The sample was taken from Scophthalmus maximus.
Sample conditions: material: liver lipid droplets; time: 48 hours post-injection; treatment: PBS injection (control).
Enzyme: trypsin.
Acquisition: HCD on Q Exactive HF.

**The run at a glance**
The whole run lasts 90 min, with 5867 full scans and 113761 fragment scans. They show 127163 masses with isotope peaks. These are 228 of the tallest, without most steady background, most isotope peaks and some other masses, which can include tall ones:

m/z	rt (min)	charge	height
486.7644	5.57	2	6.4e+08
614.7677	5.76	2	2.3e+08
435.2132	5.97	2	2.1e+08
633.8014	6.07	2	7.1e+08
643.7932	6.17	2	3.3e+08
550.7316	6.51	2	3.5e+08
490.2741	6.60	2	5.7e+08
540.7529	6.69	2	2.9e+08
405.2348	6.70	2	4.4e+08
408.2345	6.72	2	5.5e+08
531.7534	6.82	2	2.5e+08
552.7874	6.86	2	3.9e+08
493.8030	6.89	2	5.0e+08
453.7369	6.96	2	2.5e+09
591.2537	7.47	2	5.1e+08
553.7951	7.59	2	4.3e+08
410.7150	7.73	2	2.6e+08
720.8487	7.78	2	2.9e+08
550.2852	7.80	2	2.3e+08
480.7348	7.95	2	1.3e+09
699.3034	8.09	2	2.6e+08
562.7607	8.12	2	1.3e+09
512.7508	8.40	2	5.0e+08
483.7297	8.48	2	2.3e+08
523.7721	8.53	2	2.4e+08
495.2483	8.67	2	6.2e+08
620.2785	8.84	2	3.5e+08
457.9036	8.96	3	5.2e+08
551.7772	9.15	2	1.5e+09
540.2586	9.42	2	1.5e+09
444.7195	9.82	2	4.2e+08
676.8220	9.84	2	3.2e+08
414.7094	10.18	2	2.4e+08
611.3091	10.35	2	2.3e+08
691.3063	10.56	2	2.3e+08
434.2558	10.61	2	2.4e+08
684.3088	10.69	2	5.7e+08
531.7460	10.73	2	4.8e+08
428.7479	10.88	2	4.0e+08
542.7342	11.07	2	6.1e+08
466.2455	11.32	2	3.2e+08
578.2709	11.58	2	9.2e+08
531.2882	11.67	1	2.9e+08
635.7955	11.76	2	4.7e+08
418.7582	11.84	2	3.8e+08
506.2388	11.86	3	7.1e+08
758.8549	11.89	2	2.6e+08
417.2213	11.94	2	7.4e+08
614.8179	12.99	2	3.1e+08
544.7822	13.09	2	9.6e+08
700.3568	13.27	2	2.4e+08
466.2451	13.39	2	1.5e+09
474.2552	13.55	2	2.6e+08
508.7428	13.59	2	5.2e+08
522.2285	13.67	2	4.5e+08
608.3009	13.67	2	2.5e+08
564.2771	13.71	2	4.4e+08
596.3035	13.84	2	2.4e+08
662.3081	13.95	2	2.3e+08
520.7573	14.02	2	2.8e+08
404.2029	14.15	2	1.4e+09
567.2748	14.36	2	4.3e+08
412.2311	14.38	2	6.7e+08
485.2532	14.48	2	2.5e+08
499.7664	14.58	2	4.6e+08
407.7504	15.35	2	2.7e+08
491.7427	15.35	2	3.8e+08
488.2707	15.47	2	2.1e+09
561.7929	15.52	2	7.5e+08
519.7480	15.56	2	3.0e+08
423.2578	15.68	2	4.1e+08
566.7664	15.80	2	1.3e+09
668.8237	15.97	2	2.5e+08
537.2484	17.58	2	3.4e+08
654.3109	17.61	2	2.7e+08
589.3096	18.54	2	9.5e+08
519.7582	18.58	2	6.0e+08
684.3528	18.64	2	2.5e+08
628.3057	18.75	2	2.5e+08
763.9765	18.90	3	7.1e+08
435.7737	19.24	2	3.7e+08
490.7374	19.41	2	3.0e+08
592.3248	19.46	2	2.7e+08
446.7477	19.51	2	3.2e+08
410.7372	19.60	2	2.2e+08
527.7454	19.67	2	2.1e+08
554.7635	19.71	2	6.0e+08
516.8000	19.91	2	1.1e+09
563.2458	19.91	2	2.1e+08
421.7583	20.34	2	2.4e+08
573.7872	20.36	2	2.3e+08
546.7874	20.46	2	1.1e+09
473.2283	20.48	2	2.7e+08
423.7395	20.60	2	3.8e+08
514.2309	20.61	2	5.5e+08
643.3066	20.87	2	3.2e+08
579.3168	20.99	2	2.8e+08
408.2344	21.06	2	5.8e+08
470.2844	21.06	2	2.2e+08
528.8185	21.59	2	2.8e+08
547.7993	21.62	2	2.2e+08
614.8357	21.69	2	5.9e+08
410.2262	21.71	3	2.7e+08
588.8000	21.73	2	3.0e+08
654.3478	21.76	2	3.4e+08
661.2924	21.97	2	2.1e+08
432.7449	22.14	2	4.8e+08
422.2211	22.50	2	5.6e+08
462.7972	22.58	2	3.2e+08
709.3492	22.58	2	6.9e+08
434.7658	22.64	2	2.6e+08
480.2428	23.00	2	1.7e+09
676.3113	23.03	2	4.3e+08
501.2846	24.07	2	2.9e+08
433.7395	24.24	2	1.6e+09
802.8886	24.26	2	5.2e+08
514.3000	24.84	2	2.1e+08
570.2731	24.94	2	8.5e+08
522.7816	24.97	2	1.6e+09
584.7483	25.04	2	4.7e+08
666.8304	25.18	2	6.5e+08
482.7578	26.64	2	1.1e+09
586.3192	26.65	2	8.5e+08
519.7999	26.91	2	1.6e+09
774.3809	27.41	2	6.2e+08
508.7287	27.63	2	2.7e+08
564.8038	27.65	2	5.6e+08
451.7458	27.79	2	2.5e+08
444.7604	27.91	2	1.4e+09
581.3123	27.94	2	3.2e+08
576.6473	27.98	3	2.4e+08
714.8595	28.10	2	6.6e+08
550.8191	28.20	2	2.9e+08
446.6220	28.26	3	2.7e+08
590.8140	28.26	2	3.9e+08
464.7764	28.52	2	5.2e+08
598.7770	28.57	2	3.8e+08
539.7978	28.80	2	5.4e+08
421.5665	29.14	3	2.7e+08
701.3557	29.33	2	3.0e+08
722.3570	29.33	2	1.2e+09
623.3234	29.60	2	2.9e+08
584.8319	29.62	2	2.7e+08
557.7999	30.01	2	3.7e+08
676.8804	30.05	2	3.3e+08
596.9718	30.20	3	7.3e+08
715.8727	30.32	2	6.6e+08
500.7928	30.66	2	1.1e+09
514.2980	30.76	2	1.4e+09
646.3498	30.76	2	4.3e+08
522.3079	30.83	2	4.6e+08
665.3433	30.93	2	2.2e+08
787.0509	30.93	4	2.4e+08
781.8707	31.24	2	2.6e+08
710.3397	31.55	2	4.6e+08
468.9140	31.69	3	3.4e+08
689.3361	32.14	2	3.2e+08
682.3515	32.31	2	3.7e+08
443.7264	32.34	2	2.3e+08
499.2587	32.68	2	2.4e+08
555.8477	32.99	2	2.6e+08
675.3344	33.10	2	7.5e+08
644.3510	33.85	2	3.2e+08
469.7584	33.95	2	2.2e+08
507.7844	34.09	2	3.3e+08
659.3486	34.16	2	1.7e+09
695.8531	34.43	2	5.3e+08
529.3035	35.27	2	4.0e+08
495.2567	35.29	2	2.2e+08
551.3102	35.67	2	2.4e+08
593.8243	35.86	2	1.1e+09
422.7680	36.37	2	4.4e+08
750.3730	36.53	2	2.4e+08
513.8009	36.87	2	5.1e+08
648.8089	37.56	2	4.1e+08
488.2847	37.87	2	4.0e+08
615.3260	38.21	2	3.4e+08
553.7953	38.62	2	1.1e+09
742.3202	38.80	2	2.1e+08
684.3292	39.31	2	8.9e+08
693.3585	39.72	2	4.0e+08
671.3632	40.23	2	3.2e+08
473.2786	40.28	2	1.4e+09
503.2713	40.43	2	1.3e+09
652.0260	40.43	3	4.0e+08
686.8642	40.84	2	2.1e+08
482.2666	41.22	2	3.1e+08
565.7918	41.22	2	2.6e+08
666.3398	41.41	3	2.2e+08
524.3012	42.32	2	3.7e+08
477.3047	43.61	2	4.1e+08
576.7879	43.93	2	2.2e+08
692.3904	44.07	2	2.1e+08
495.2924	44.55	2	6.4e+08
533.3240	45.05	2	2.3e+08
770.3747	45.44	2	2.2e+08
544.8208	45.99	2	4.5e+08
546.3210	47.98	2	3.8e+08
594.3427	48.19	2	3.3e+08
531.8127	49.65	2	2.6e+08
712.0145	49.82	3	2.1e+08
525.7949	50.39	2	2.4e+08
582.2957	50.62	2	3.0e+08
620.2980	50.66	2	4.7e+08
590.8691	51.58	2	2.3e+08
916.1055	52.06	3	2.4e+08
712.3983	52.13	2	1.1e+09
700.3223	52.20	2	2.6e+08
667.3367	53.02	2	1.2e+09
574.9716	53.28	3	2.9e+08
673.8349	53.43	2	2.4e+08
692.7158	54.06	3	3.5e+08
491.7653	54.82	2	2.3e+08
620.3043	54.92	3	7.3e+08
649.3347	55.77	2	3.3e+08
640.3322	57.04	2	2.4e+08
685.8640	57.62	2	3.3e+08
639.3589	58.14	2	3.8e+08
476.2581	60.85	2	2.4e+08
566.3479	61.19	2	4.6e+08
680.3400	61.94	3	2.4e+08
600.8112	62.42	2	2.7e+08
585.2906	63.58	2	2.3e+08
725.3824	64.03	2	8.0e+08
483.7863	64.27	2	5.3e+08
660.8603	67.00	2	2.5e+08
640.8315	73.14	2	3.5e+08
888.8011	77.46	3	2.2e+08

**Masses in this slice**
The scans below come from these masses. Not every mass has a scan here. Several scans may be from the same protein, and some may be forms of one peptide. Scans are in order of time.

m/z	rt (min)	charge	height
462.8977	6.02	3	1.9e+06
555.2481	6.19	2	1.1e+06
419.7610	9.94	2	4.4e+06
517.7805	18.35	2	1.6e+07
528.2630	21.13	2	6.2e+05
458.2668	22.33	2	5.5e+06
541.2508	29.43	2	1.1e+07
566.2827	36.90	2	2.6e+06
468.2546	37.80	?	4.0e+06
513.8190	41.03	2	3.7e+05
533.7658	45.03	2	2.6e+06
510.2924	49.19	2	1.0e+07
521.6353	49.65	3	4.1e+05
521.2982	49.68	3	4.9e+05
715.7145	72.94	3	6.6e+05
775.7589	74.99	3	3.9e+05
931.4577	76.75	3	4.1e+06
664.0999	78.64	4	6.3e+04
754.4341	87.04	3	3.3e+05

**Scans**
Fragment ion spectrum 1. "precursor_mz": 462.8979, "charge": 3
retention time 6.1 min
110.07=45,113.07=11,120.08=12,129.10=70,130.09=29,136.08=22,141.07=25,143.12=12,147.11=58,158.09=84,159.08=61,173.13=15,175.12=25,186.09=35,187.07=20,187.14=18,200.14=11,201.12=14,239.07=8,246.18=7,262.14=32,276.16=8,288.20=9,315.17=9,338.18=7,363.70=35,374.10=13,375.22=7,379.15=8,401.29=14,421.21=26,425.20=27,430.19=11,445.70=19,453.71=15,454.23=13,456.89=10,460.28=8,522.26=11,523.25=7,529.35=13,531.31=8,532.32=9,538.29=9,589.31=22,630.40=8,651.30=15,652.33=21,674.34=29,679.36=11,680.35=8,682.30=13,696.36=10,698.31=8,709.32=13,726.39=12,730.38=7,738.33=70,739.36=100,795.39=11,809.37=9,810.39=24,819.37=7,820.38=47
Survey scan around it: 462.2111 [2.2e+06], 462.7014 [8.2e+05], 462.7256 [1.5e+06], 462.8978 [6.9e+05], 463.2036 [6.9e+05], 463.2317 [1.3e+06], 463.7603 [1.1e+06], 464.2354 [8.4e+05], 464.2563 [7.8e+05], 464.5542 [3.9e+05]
Fragment assignments: y1 = 175.12 | y2 = 288.20 | y3 = 401.29 | y4 = 529.35 | y5 = 630.40 | b6^2 = 379.15 | y1-17 = 158.09 | prec-18^3 = 456.89 | imm. H = 110.07
Candidate peptides:
* HKTDC[Carbamidomethyl]DTQLIR	98%
Source protein: Inactive C-alpha-formylglycine-generating enzyme 2 (F2P81_009103, A0A6A4T0T4)
Apparently also in the isolation window: NASEM[Oxidation]IDK (2+, m/z 462.21): y1 = 147.11 | b2 = 186.09 | y2 = 262.14 | y3 = 375.22 | y4 = 522.26 | y5 = 651.30 | y6 = 738.33 | y7 = 809.37

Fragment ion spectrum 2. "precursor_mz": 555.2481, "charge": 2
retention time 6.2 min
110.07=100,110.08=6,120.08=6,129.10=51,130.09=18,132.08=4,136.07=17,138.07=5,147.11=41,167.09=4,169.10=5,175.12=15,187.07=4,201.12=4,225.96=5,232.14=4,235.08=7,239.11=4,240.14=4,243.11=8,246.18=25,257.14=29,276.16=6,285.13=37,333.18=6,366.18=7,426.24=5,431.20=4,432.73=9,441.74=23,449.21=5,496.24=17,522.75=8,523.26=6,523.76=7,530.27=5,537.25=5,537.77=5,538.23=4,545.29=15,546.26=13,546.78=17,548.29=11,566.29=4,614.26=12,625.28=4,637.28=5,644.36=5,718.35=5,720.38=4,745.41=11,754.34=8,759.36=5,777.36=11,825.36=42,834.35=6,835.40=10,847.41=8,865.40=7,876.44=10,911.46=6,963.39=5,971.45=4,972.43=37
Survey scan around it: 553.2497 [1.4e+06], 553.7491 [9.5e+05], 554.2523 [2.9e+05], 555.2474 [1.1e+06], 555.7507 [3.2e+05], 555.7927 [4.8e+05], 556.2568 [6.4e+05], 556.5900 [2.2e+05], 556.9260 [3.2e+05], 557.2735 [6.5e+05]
Fragment assignments: y1 = 147.11 | y2 = 276.16 | y3 = 333.18 | y4 = 496.24 | y5 = 625.28 | y7 = 825.36 | y8 = 972.43 | b2 = 285.13 | b4^2 = 243.11 | b5 = 614.26 | b7 = 834.35 | b8 = 963.39 | y1-18 = 129.10 | y1-17 = 130.09 | a2 = 257.14 | int. GE = 187.07 | imm. H = 110.07 | imm. F = 120.08 | imm. Y = 136.07
Candidate peptides:
* HFAEEYGEK	99%
Source protein: WD repeat-containing protein 44 (F2P81_008772, A0A6A4T1T9)

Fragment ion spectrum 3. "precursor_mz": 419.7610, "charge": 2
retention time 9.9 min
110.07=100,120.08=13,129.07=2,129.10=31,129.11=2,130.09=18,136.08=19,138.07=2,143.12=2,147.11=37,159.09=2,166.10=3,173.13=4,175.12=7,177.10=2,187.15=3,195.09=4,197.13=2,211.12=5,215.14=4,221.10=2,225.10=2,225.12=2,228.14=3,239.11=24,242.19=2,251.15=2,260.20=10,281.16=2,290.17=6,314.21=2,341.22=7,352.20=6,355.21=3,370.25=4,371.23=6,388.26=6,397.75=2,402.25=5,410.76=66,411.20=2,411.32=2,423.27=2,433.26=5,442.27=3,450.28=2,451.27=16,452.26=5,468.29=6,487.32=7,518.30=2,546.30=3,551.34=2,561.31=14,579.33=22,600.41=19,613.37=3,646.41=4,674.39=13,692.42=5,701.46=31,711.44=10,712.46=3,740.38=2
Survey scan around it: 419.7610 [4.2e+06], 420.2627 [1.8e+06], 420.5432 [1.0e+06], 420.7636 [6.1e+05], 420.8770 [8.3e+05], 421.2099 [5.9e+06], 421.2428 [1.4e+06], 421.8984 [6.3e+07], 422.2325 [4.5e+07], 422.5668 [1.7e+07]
Fragment assignments: y1 = 147.11 | y2 = 260.20 | y3 = 388.26 | y4 = 487.32 | y5 = 600.41 | y6 = 701.46 | b2 = 239.11 | b3 = 352.20 | b4 = 451.27 | b5 = 579.33 | b5^2 = 290.17 | y1-18 = 129.10 | y1-17 = 130.09 | y2-18 = 242.19 | y3-17 = 371.23 | b5-18 = 561.31 | b5-18^2 = 281.16 | b6-18 = 674.39 | a2 = 211.12 | a4 = 423.27 | prec-18^2 = 410.76 | int. TL-28 = 187.15 | int. TL-18 = 197.13 | int. TL = 215.14 | int. VQ = 228.14 | int. TLV = 314.21 | int. LVQ = 341.22 | imm. H = 110.07
Candidate peptides:
* HTLVQIK	99%
Source protein: Inactive C-alpha-formylglycine-generating enzyme 2 (F2P81_009103, A0A6A4T0T4)

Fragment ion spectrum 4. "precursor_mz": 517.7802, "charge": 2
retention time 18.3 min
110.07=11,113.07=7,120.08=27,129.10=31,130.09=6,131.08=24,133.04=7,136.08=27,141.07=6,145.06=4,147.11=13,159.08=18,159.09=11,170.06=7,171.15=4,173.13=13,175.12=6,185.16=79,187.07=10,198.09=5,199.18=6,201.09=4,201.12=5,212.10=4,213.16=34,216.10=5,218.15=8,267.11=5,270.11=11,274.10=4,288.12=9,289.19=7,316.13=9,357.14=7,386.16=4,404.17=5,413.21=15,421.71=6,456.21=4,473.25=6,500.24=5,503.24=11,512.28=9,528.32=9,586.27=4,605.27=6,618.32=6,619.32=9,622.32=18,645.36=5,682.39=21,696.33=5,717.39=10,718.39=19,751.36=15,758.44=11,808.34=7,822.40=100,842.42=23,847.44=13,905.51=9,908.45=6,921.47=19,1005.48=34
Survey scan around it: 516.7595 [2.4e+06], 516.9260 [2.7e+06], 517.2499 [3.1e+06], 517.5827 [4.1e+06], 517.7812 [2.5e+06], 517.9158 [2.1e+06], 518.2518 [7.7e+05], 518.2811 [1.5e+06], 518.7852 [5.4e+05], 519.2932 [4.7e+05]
Fragment assignments: y1 = 147.11 | y2 = 218.15 | y6 = 622.32 | y7 = 751.36 | y8 = 822.40 | y9 = 921.47 | b2 = 213.16 | y1-18 = 129.10 | y1-17 = 130.09 | y2-17 = 201.12 | a2 = 185.16 | imm. F = 120.08
Candidate peptides:
* IVAEGFEAAK	99%
Source protein: Inactive C-alpha-formylglycine-generating enzyme 2 (F2P81_009103, A0A6A4T0T4)

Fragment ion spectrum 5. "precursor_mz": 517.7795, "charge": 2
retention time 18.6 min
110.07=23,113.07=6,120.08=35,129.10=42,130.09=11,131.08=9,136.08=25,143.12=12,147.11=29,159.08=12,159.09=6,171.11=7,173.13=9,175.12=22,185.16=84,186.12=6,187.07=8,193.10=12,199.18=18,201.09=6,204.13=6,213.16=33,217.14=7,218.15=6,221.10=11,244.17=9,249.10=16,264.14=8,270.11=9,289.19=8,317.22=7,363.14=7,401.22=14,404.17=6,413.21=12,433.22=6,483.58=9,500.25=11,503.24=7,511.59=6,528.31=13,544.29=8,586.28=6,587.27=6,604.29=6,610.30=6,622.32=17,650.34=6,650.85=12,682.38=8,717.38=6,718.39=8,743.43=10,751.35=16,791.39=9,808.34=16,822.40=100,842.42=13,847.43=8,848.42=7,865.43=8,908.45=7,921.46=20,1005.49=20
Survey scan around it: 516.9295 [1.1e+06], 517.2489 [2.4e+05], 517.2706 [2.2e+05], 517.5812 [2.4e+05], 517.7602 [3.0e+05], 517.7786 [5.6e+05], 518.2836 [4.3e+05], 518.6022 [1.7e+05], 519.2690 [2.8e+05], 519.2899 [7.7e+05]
Same precursor as scan 4 and at about the same time. Shared peaks include that scan's b2, y1, y2, y6, y8 and y9.
Fragment assignments: y1 = 147.11 | y2 = 218.15 | y3 = 289.19 | y6 = 622.32 | y8 = 822.40 | y9 = 921.46 | b2 = 213.16 | y1-18 = 129.10 | y1-17 = 130.09 | a2 = 185.16 | imm. F = 120.08
Candidate peptides:
* IVAEGFEAAK	99%
Source protein: Inactive C-alpha-formylglycine-generating enzyme 2 (F2P81_009103, A0A6A4T0T4)
Apparently also in the isolation window: EHHISPGDFPNVAK (3+, m/z 516.59): y3 = 317.22 | b3 = 404.17 | y5 = 528.31 | y8 = 847.43

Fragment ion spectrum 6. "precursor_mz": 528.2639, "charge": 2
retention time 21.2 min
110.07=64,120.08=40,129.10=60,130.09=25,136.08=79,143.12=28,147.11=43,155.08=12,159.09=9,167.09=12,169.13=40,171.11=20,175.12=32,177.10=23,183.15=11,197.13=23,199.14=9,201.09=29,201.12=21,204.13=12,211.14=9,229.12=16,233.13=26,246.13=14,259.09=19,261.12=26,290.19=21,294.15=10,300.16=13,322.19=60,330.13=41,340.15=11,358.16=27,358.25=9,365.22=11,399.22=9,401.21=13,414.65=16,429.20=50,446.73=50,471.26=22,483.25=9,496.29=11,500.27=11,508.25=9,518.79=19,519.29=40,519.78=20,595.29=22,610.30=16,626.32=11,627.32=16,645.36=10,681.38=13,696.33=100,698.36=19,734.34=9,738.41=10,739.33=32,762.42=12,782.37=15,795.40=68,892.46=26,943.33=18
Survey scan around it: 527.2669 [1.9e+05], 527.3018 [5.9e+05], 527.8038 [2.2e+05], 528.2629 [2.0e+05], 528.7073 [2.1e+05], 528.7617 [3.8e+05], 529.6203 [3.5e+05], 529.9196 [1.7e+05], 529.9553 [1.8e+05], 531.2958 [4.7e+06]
Fragment assignments: y1 = 175.12 | y2 = 322.19 | y4 = 508.25 | y5 = 595.29 | y6 = 696.33 | y7 = 795.40 | y8 = 892.46 | y8^2 = 446.73 | b2 = 261.12 | b7 = 734.34 | y6-17^2 = 340.15 | a2 = 233.13 | imm. F = 120.08 | imm. Y = 136.08
Candidate peptides:
* YPVTSADFR	99%
Source protein: Inactive C-alpha-formylglycine-generating enzyme 2 (F2P81_009103, A0A6A4T0T4)

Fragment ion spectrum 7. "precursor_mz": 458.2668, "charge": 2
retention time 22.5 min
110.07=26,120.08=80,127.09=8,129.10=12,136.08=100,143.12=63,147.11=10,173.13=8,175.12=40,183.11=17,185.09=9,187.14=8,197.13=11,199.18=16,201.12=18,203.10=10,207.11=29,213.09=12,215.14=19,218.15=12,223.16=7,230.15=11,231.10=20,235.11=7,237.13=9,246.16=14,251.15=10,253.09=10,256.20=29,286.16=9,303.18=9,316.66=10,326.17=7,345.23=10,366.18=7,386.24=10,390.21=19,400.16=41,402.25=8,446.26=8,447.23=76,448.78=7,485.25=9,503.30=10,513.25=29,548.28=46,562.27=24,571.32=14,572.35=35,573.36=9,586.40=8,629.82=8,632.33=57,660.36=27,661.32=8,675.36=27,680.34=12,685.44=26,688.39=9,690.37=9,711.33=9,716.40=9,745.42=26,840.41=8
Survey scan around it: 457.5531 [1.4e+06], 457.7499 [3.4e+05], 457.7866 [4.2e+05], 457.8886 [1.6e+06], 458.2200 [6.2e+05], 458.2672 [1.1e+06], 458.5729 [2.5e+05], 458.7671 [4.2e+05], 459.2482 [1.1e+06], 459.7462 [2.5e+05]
Fragment assignments: y1 = 175.12 | y2 = 246.16 | y3 = 345.23 | y5 = 572.35 | y6 = 685.44 | b2 = 231.10 | b2-18 = 213.09 | b3-18 = 326.17 | a2 = 203.10
Candidate peptides:
* ETLINVAR	90%
Source protein: Inactive C-alpha-formylglycine-generating enzyme 2 (F2P81_009103, A0A6A4T0T4)
Apparently also in the isolation window: FDHIFYTGSQR (3+, m/z 457.55): y2 = 303.18 | y3 = 390.21 | b3 = 400.16 | y4 = 447.23 | b4 = 513.25 | y5 = 548.28

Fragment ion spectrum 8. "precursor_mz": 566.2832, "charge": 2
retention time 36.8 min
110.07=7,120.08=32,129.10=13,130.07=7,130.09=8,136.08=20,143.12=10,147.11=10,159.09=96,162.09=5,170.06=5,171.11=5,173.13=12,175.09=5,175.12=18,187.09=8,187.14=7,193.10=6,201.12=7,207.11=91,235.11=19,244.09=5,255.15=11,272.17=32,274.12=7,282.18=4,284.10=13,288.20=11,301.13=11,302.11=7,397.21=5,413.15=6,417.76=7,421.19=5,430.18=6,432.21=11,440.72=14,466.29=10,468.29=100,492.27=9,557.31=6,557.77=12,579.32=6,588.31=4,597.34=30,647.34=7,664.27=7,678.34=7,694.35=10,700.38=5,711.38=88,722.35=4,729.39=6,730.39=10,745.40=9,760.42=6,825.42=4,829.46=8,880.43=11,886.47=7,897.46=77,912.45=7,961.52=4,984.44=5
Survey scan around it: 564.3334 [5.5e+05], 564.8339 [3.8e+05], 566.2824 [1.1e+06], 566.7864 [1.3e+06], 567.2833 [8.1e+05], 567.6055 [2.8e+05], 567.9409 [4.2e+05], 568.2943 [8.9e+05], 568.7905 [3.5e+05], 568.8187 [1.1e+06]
Fragment assignments: y1 = 175.12 | y2 = 272.17 | y4 = 468.29 | y5 = 597.34 | y6 = 711.38 | y7 = 897.46 | b2 = 235.11 | b3 = 421.19 | b5 = 664.27 | y2-17 = 255.15 | y5-18 = 579.32 | y6-17 = 694.35 | y7-17 = 880.43 | y7-17^2 = 440.72 | a2 = 207.11 | prec-17^2 = 557.77 | int. NE = 244.09 | int. WN = 301.13 | int. WNE = 430.18 | imm. F = 120.08 | imm. W = 159.09
Candidate peptides:
* SFWNEPVPR	99%
Source protein: Inactive C-alpha-formylglycine-generating enzyme 2 (F2P81_009103, A0A6A4T0T4)

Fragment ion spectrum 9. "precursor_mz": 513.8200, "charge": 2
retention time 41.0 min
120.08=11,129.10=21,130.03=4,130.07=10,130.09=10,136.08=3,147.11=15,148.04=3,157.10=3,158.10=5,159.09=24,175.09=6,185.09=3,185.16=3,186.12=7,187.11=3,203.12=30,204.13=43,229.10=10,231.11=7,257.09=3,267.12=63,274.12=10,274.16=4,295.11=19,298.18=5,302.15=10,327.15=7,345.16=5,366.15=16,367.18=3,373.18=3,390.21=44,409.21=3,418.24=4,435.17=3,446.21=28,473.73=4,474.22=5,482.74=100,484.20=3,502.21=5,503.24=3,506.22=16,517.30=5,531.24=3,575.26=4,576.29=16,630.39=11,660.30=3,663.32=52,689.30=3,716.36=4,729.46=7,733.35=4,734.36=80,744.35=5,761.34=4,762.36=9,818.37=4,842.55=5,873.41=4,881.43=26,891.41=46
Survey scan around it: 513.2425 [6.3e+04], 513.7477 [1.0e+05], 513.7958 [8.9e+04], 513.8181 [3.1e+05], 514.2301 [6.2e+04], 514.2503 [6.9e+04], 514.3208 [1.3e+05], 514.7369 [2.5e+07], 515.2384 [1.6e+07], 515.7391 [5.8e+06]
Fragment assignments: y4 = 418.24 | y6 = 630.39 | y7 = 729.46 | y8 = 842.55 | b2 = 185.09 | b3 = 298.18 | a2 = 157.10
Candidate peptides:
* SPLVLVGVSR	90%
Source protein: Macrophage-stimulating protein receptor (SMAX5B_014380, A0A2U9BHC5)
Apparently also in the isolation window: M[Oxidation]FASWWGK (2+, m/z 514.74): y1 = 147.11 | y2 = 204.13 | b2 = 295.11 | b3 = 366.15 | y3 = 390.21 | y4 = 576.29 | y5 = 663.32 | y6 = 734.36 | y7 = 881.43

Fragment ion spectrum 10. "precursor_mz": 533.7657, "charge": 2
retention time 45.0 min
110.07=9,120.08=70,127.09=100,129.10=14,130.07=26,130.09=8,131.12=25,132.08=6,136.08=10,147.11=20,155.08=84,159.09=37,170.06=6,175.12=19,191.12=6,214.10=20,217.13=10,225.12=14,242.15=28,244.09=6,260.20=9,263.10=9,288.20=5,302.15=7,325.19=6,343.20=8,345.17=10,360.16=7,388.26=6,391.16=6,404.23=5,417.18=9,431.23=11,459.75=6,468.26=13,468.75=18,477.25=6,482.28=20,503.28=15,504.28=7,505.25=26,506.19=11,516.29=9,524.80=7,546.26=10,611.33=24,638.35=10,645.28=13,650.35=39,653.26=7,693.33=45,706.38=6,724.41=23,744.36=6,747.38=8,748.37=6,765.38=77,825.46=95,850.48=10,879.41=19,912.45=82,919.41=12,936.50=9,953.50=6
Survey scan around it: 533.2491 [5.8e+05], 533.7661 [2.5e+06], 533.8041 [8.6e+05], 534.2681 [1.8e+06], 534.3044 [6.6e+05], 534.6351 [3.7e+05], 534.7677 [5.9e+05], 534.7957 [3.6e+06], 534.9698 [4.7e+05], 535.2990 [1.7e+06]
Fragment assignments: y1 = 147.11 | y2 = 260.20 | y3 = 388.26 | y4 = 503.28 | y5 = 650.35 | y6 = 765.38 | y7 = 912.45 | y8^2 = 505.25 | b2 = 155.08 | b3 = 302.15 | b4 = 417.18 | y1-18 = 129.10 | y1-17 = 130.09 | a2 = 127.09 | int. QI = 242.15 | int. DQ = 244.09 | int. FD = 263.10 | int. PFD = 360.16 | int. FDQ = 391.16 | int. DFDQ = 506.19 | imm. F = 120.08
Candidate peptides:
* GPFDFDQIK	99%
Source protein: WD repeat-containing protein 44 (F2P81_008772, A0A6A4T1T9)
Apparently also in the isolation window: WWFDQQR (2+, m/z 533.25): y1 = 175.12 | y3 = 431.23 | y4 = 546.26 | y5 = 693.33 | y6 = 879.41

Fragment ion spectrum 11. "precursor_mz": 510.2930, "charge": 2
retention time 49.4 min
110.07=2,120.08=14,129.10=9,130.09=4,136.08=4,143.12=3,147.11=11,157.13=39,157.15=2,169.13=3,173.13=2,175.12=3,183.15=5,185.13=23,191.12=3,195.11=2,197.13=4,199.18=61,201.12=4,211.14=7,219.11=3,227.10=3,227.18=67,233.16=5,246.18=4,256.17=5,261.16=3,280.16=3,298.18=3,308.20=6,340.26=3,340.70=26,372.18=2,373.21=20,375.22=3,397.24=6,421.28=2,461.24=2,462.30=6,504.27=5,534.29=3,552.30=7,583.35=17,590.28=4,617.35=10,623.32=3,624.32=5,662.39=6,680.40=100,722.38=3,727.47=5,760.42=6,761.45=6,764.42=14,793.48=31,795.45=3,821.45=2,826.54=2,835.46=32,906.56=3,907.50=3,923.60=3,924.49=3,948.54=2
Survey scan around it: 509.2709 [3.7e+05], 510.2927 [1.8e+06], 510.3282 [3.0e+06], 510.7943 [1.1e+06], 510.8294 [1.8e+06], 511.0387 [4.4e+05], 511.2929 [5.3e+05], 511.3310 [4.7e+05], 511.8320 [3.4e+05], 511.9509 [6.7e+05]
Fragment assignments: y1 = 147.11 | y2 = 246.18 | y3 = 375.22 | y4 = 504.27 | y5 = 617.35 | y6 = 764.42 | y7 = 835.46 | y8 = 948.54 | b2 = 185.13 | b3 = 256.17 | y1-18 = 129.10 | y1-17 = 130.09 | a2 = 157.13 | int. LEE = 372.18 | int. AFLE = 461.24 | imm. F = 120.08
Candidate peptides:
* ALAFLEEVK	99%
Source protein: Inactive C-alpha-formylglycine-generating enzyme 2 (F2P81_009103, A0A6A4T0T4)

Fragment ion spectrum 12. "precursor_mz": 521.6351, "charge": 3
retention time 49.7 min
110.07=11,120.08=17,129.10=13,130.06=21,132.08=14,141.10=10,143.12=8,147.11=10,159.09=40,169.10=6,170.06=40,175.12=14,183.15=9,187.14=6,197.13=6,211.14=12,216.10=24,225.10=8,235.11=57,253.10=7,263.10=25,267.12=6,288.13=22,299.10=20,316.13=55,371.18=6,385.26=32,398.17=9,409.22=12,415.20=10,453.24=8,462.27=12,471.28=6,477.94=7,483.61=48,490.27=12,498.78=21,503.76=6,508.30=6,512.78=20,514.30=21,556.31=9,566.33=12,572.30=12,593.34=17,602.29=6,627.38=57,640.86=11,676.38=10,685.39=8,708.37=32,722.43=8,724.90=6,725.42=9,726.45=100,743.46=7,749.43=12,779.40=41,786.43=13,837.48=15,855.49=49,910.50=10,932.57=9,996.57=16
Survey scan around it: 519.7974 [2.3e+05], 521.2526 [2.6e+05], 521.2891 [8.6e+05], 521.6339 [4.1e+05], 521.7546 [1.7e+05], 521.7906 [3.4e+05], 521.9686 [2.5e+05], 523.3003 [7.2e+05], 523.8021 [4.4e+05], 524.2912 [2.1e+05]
Fragment assignments: y1 = 175.12 | y4 = 572.30 | y5 = 685.39 | y6 = 786.43 | y8 = 996.57 | y8^2 = 498.78 | y11^2 = 640.86 | y12^2 = 676.38 | y13^2 = 724.90 | y13^3 = 483.61 | b2 = 211.14 | b6 = 566.33 | y6-64 = 722.43 | y8-64 = 932.57 | y8-17^2 = 490.27 | a2 = 183.15 | imm. H = 110.07
Candidate peptides:
* LPAGINPLTLHIM[Oxidation]R as its M+1 isotope	90%
Source protein: WD repeat-containing protein 44 (F2P81_008772, A0A6A4T1T9)

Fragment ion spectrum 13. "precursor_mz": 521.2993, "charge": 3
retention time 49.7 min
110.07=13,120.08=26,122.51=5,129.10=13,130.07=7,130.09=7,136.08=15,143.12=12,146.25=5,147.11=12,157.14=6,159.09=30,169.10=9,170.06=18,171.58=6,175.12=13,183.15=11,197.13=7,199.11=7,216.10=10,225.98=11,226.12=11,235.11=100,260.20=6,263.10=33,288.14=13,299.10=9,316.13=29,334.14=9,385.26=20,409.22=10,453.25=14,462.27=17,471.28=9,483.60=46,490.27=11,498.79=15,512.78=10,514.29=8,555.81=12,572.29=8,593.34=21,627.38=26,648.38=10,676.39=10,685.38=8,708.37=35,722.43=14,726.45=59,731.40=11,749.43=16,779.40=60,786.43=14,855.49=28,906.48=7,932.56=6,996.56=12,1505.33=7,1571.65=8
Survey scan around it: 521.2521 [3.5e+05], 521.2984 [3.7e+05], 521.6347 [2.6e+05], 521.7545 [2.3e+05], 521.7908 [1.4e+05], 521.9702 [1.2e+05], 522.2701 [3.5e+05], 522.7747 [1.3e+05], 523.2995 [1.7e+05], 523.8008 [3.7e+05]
Fragment assignments: y1 = 175.12 | y4 = 572.29 | y5 = 685.38 | y6 = 786.43 | y8 = 996.56 | y8^2 = 498.79 | y9^2 = 555.81 | y12^2 = 676.39 | y13^3 = 483.60 | y6-64 = 722.43 | y8-64 = 932.56 | y8-17^2 = 490.27 | a2 = 183.15 | imm. H = 110.07
Candidate peptides:
* LPAGINPLTLHIM[Oxidation]R	90%
Source protein: WD repeat-containing protein 44 (F2P81_008772, A0A6A4T1T9)
Apparently also in the isolation window: WEVLEPLR (2+, m/z 521.29): b2 = 316.13 | y3 = 385.26 | y5 = 627.38 | y6 = 726.45 | y7 = 855.49

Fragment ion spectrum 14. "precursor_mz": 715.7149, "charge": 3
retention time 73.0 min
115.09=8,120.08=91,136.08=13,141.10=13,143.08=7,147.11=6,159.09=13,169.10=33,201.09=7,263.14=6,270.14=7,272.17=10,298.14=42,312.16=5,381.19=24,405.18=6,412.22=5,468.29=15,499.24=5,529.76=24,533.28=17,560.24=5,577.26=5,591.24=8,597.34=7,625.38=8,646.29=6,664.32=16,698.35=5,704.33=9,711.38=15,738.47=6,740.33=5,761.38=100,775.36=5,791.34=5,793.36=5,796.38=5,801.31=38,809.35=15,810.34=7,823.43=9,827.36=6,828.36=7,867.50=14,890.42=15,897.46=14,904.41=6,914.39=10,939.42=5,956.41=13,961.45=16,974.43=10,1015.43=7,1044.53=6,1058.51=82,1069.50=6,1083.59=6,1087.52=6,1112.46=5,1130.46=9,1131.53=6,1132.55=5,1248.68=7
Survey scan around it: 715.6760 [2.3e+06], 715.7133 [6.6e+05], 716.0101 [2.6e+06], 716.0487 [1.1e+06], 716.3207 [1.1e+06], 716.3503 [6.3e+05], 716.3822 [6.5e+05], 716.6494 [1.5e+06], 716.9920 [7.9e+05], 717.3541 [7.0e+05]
Against scan 8, this peptide measures about 1013.57 Da heavier. The peaks in common include scan 8's y2, y4, y5, y6 and y7. Shifted by that mass: that scan's b2 to 1248.68 (b10 here).
Fragment assignments: y2 = 272.17 | y4 = 468.29 | y5 = 597.34 | y6 = 711.38 | y7 = 897.46 | y8 = 1044.53 | y11^2 = 704.33 | b5 = 625.38 | b6 = 738.47 | b7 = 867.50 | b10 = 1248.68 | b3-18 = 381.19 | b9-18 = 1083.59 | imm. F = 120.08 | imm. W = 159.09
Candidate peptides:
* RNQLLLEFSFWNEPVPR	99%
Source protein: Inactive C-alpha-formylglycine-generating enzyme 2 (F2P81_009103, A0A6A4T0T4)
Apparently also in the isolation window: AAFDDAIAELDTLSEDC[Carbamidomethyl]YK (3+, m/z 716.32): b2 = 143.08 | y1 = 147.11 | b4 = 405.18 | b6 = 591.24 | b8 = 775.36 | y6 = 801.31 | b9 = 904.41 | y7 = 914.39 | y9 = 1130.46

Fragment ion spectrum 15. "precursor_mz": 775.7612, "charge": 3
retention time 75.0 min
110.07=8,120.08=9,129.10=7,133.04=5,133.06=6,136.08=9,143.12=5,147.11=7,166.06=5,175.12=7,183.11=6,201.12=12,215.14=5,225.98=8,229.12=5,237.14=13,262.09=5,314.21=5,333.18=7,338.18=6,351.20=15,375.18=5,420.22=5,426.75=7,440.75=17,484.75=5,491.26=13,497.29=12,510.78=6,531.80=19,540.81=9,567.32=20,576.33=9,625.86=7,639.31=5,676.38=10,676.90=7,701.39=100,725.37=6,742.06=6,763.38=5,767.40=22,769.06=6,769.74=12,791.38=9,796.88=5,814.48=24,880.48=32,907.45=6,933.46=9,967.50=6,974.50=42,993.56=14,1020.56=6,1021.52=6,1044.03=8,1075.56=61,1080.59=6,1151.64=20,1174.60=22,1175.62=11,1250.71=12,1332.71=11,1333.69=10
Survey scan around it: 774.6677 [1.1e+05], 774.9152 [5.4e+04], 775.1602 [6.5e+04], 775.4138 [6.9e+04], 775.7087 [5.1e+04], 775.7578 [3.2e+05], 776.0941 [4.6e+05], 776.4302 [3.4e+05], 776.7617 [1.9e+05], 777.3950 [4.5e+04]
Fragment assignments: y1 = 175.12 | y3 = 333.18 | y4 = 420.22 | y5 = 491.26 | y7 = 701.39 | y7^2 = 351.20 | y8 = 814.48 | y9 = 974.50 | y10 = 1075.56 | y13 = 1332.71 | b2 = 229.12 | b7 = 767.40 | b8 = 880.48 | b8^2 = 440.75 | b9 = 993.56 | b9^2 = 497.29 | b10 = 1080.59 | b10^2 = 540.81 | b11 = 1151.64 | b11^2 = 576.33 | b12 = 1250.71 | b12^2 = 625.86 | b13^2 = 676.38 | b10-18^2 = 531.80 | b11-18^2 = 567.32 | a2 = 201.12 | imm. C(cam) = 133.04
Candidate peptides:
* LDRDPGLLLSAVTC[Carbamidomethyl]LPLASSAR	99%
Source protein: Macrophage-stimulating protein receptor (SMAX5B_014380, A0A2U9BHC5)

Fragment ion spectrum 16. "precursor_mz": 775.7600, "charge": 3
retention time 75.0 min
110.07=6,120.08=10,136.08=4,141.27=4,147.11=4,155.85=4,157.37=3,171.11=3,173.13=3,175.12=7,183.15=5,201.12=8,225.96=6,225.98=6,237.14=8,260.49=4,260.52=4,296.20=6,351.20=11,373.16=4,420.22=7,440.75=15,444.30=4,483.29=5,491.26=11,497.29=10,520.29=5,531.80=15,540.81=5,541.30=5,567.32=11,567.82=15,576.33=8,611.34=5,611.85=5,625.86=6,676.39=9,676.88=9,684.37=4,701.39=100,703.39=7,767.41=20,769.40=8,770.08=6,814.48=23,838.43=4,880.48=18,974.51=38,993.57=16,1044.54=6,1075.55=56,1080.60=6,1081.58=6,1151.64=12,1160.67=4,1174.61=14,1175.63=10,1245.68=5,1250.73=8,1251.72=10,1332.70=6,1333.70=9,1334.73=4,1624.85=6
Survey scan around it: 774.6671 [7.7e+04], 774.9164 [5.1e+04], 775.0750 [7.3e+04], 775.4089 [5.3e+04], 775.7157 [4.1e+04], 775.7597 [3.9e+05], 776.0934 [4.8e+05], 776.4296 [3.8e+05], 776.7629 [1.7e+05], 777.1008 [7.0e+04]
Same precursor as scan 15 and at about the same time. Shared peaks include that scan's y4, y5, y7, y7^2, y8, y9, y10 and y13.
Fragment assignments: y1 = 175.12 | y4 = 420.22 | y5 = 491.26 | y7 = 701.39 | y7^2 = 351.20 | y8 = 814.48 | y9 = 974.51 | y10 = 1075.55 | y11 = 1174.61 | y12 = 1245.68 | y13 = 1332.70 | b7 = 767.41 | b8 = 880.48 | b8^2 = 440.75 | b9 = 993.57 | b9^2 = 497.29 | b10 = 1080.60 | b10^2 = 540.81 | b11 = 1151.64 | b11^2 = 576.33 | b12 = 1250.73 | b12^2 = 625.86 | b13^2 = 676.39 | b15 = 1624.85 | y7-17 = 684.37 | b10-18^2 = 531.80 | b11-18^2 = 567.32 | b11-17^2 = 567.82 | b13-17 = 1334.73 | a2 = 201.12 | prec-17^3 = 770.08 | int. GL = 171.11 | b10^2 M+1 = 541.30 | b13^2 M+1 = 676.88
Candidate peptides:
* LDRDPGLLLSAVTC[Carbamidomethyl]LPLASSAR	99%
Source protein: Macrophage-stimulating protein receptor (SMAX5B_014380, A0A2U9BHC5)

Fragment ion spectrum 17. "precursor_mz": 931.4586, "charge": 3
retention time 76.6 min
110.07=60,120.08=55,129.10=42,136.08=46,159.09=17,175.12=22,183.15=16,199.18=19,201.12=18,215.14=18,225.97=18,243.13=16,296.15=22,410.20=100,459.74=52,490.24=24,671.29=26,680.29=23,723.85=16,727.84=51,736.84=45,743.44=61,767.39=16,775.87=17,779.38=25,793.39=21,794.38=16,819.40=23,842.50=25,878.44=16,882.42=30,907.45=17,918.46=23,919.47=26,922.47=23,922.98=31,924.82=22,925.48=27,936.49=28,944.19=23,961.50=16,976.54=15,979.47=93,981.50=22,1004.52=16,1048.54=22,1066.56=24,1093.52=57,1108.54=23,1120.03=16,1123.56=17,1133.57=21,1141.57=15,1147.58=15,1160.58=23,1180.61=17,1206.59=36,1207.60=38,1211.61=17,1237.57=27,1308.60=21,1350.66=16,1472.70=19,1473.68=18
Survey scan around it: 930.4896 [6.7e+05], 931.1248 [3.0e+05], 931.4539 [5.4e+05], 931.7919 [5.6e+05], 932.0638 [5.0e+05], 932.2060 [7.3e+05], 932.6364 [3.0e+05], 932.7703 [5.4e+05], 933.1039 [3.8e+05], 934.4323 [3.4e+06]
Fragment assignments: none
Candidate peptides: unknown

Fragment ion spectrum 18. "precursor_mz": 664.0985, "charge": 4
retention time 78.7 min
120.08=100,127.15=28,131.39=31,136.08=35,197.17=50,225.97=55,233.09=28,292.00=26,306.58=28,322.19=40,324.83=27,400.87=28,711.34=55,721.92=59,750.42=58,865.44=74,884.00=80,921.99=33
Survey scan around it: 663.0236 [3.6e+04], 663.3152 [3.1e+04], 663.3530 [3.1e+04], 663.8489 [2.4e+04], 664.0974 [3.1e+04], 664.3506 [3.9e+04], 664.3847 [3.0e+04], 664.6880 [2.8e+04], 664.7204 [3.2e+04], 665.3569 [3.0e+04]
Fragment assignments: y2 = 322.19 | y7 = 711.34 | b14^2 = 865.44 | b15^2 = 921.99 | imm. F = 120.08
Candidate peptides:
* DQFLHHIDLHLVFNLVGSSSAFR as its M+1 isotope	60%
* another sequence or form	40%
Source protein: Macrophage-stimulating protein receptor (SMAX5B_014380, A0A2U9BHC5), if the peptide is right

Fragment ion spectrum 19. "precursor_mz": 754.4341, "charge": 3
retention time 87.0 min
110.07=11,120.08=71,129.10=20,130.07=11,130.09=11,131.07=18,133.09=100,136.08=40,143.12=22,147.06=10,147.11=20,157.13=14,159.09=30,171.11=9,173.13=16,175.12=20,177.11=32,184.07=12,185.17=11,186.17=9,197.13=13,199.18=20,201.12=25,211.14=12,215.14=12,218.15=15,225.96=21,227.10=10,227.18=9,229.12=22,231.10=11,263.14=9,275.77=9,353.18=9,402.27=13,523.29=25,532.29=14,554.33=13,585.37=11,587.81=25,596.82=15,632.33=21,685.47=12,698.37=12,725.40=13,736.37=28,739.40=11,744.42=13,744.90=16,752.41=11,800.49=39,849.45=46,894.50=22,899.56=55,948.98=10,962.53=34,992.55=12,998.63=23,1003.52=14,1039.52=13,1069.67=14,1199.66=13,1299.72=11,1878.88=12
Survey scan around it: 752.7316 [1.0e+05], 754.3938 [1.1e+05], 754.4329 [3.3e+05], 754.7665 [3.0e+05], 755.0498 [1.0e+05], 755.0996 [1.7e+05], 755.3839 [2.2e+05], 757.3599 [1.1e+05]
Fragment assignments: y1 = 147.11 | y2 = 218.15 | y4 = 402.27 | y7 = 685.47 | y8 = 800.49 | y9 = 899.56 | y10 = 998.63 | y11 = 1069.67 | b7 = 736.37 | b8 = 849.45 | b9 = 962.53 | b10^2 = 532.29 | b11^2 = 596.82 | b12^2 = 632.33 | y1-18 = 129.10 | y1-17 = 130.09 | y2-17 = 201.12 | b10-18^2 = 523.29 | b11-18^2 = 587.81 | imm. H = 110.07
Candidate peptides:
* VHAELADLLTEAVVDAVLAIAK	99%
Source protein: Inactive C-alpha-formylglycine-generating enzyme 2 (F2P81_009103, A0A6A4T0T4)

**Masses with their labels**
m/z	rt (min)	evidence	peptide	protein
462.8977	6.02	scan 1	HKTDC[Carbamidomethyl]DTQLIR	Inactive C-alpha-formylglycine-generating enzyme 2 (A0A6A4T0T4)
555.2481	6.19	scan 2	HFAEEYGEK	WD repeat-containing protein 44 (A0A6A4T1T9)
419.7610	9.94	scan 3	HTLVQIK	Inactive C-alpha-formylglycine-generating enzyme 2 (A0A6A4T0T4)
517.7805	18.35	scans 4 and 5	IVAEGFEAAK	Inactive C-alpha-formylglycine-generating enzyme 2 (A0A6A4T0T4)
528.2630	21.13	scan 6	YPVTSADFR	Inactive C-alpha-formylglycine-generating enzyme 2 (A0A6A4T0T4)
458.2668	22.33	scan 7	ETLINVAR	Inactive C-alpha-formylglycine-generating enzyme 2 (A0A6A4T0T4)
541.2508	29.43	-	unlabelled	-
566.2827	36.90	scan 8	SFWNEPVPR	Inactive C-alpha-formylglycine-generating enzyme 2 (A0A6A4T0T4)
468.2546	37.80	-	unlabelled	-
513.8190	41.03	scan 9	SPLVLVGVSR	Macrophage-stimulating protein receptor (A0A2U9BHC5)
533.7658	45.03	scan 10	GPFDFDQIK	WD repeat-containing protein 44 (A0A6A4T1T9)
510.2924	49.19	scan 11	ALAFLEEVK	Inactive C-alpha-formylglycine-generating enzyme 2 (A0A6A4T0T4)
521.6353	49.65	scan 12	LPAGINPLTLHIM[Oxidation]R as its M+1 isotope	WD repeat-containing protein 44 (A0A6A4T1T9)
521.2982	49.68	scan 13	LPAGINPLTLHIM[Oxidation]R	WD repeat-containing protein 44 (A0A6A4T1T9)
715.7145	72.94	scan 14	RNQLLLEFSFWNEPVPR	Inactive C-alpha-formylglycine-generating enzyme 2 (A0A6A4T0T4)
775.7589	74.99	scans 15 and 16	LDRDPGLLLSAVTC[Carbamidomethyl]LPLASSAR	Macrophage-stimulating protein receptor (A0A2U9BHC5)
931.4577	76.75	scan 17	unlabelled	-
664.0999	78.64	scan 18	DQFLHHIDLHLVFNLVGSSSAFR as its M+1 isotope (uncertain)	Macrophage-stimulating protein receptor (A0A2U9BHC5), if the peptide is right
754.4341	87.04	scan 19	VHAELADLLTEAVVDAVLAIAK	Inactive C-alpha-formylglycine-generating enzyme 2 (A0A6A4T0T4)

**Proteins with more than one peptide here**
- Scans 1, 3, 4, 5, 6, 7, 8, 11, 14 and 19: 9 peptides of Inactive C-alpha-formylglycine-generating enzyme 2 (F2P81_009103, A0A6A4T0T4). These scans cover residues 161-177, 406-415, 418-426, 434-441, 448-469, 486-496, 670-676 and 814-822 of its 1051 residues.
- Scans 2, 10, 12 and 13: 3 peptides of WD repeat-containing protein 44 (F2P81_008772, A0A6A4T1T9). These scans cover residues 375-388, 439-447 and 491-499 of its 910 residues.
- Scans 9, 15 and 16: 2 peptides of Macrophage-stimulating protein receptor (SMAX5B_014380, A0A2U9BHC5). These scans cover residues 177-186 and 244-265 of its 1959 residues. Scan 18 may belong here too.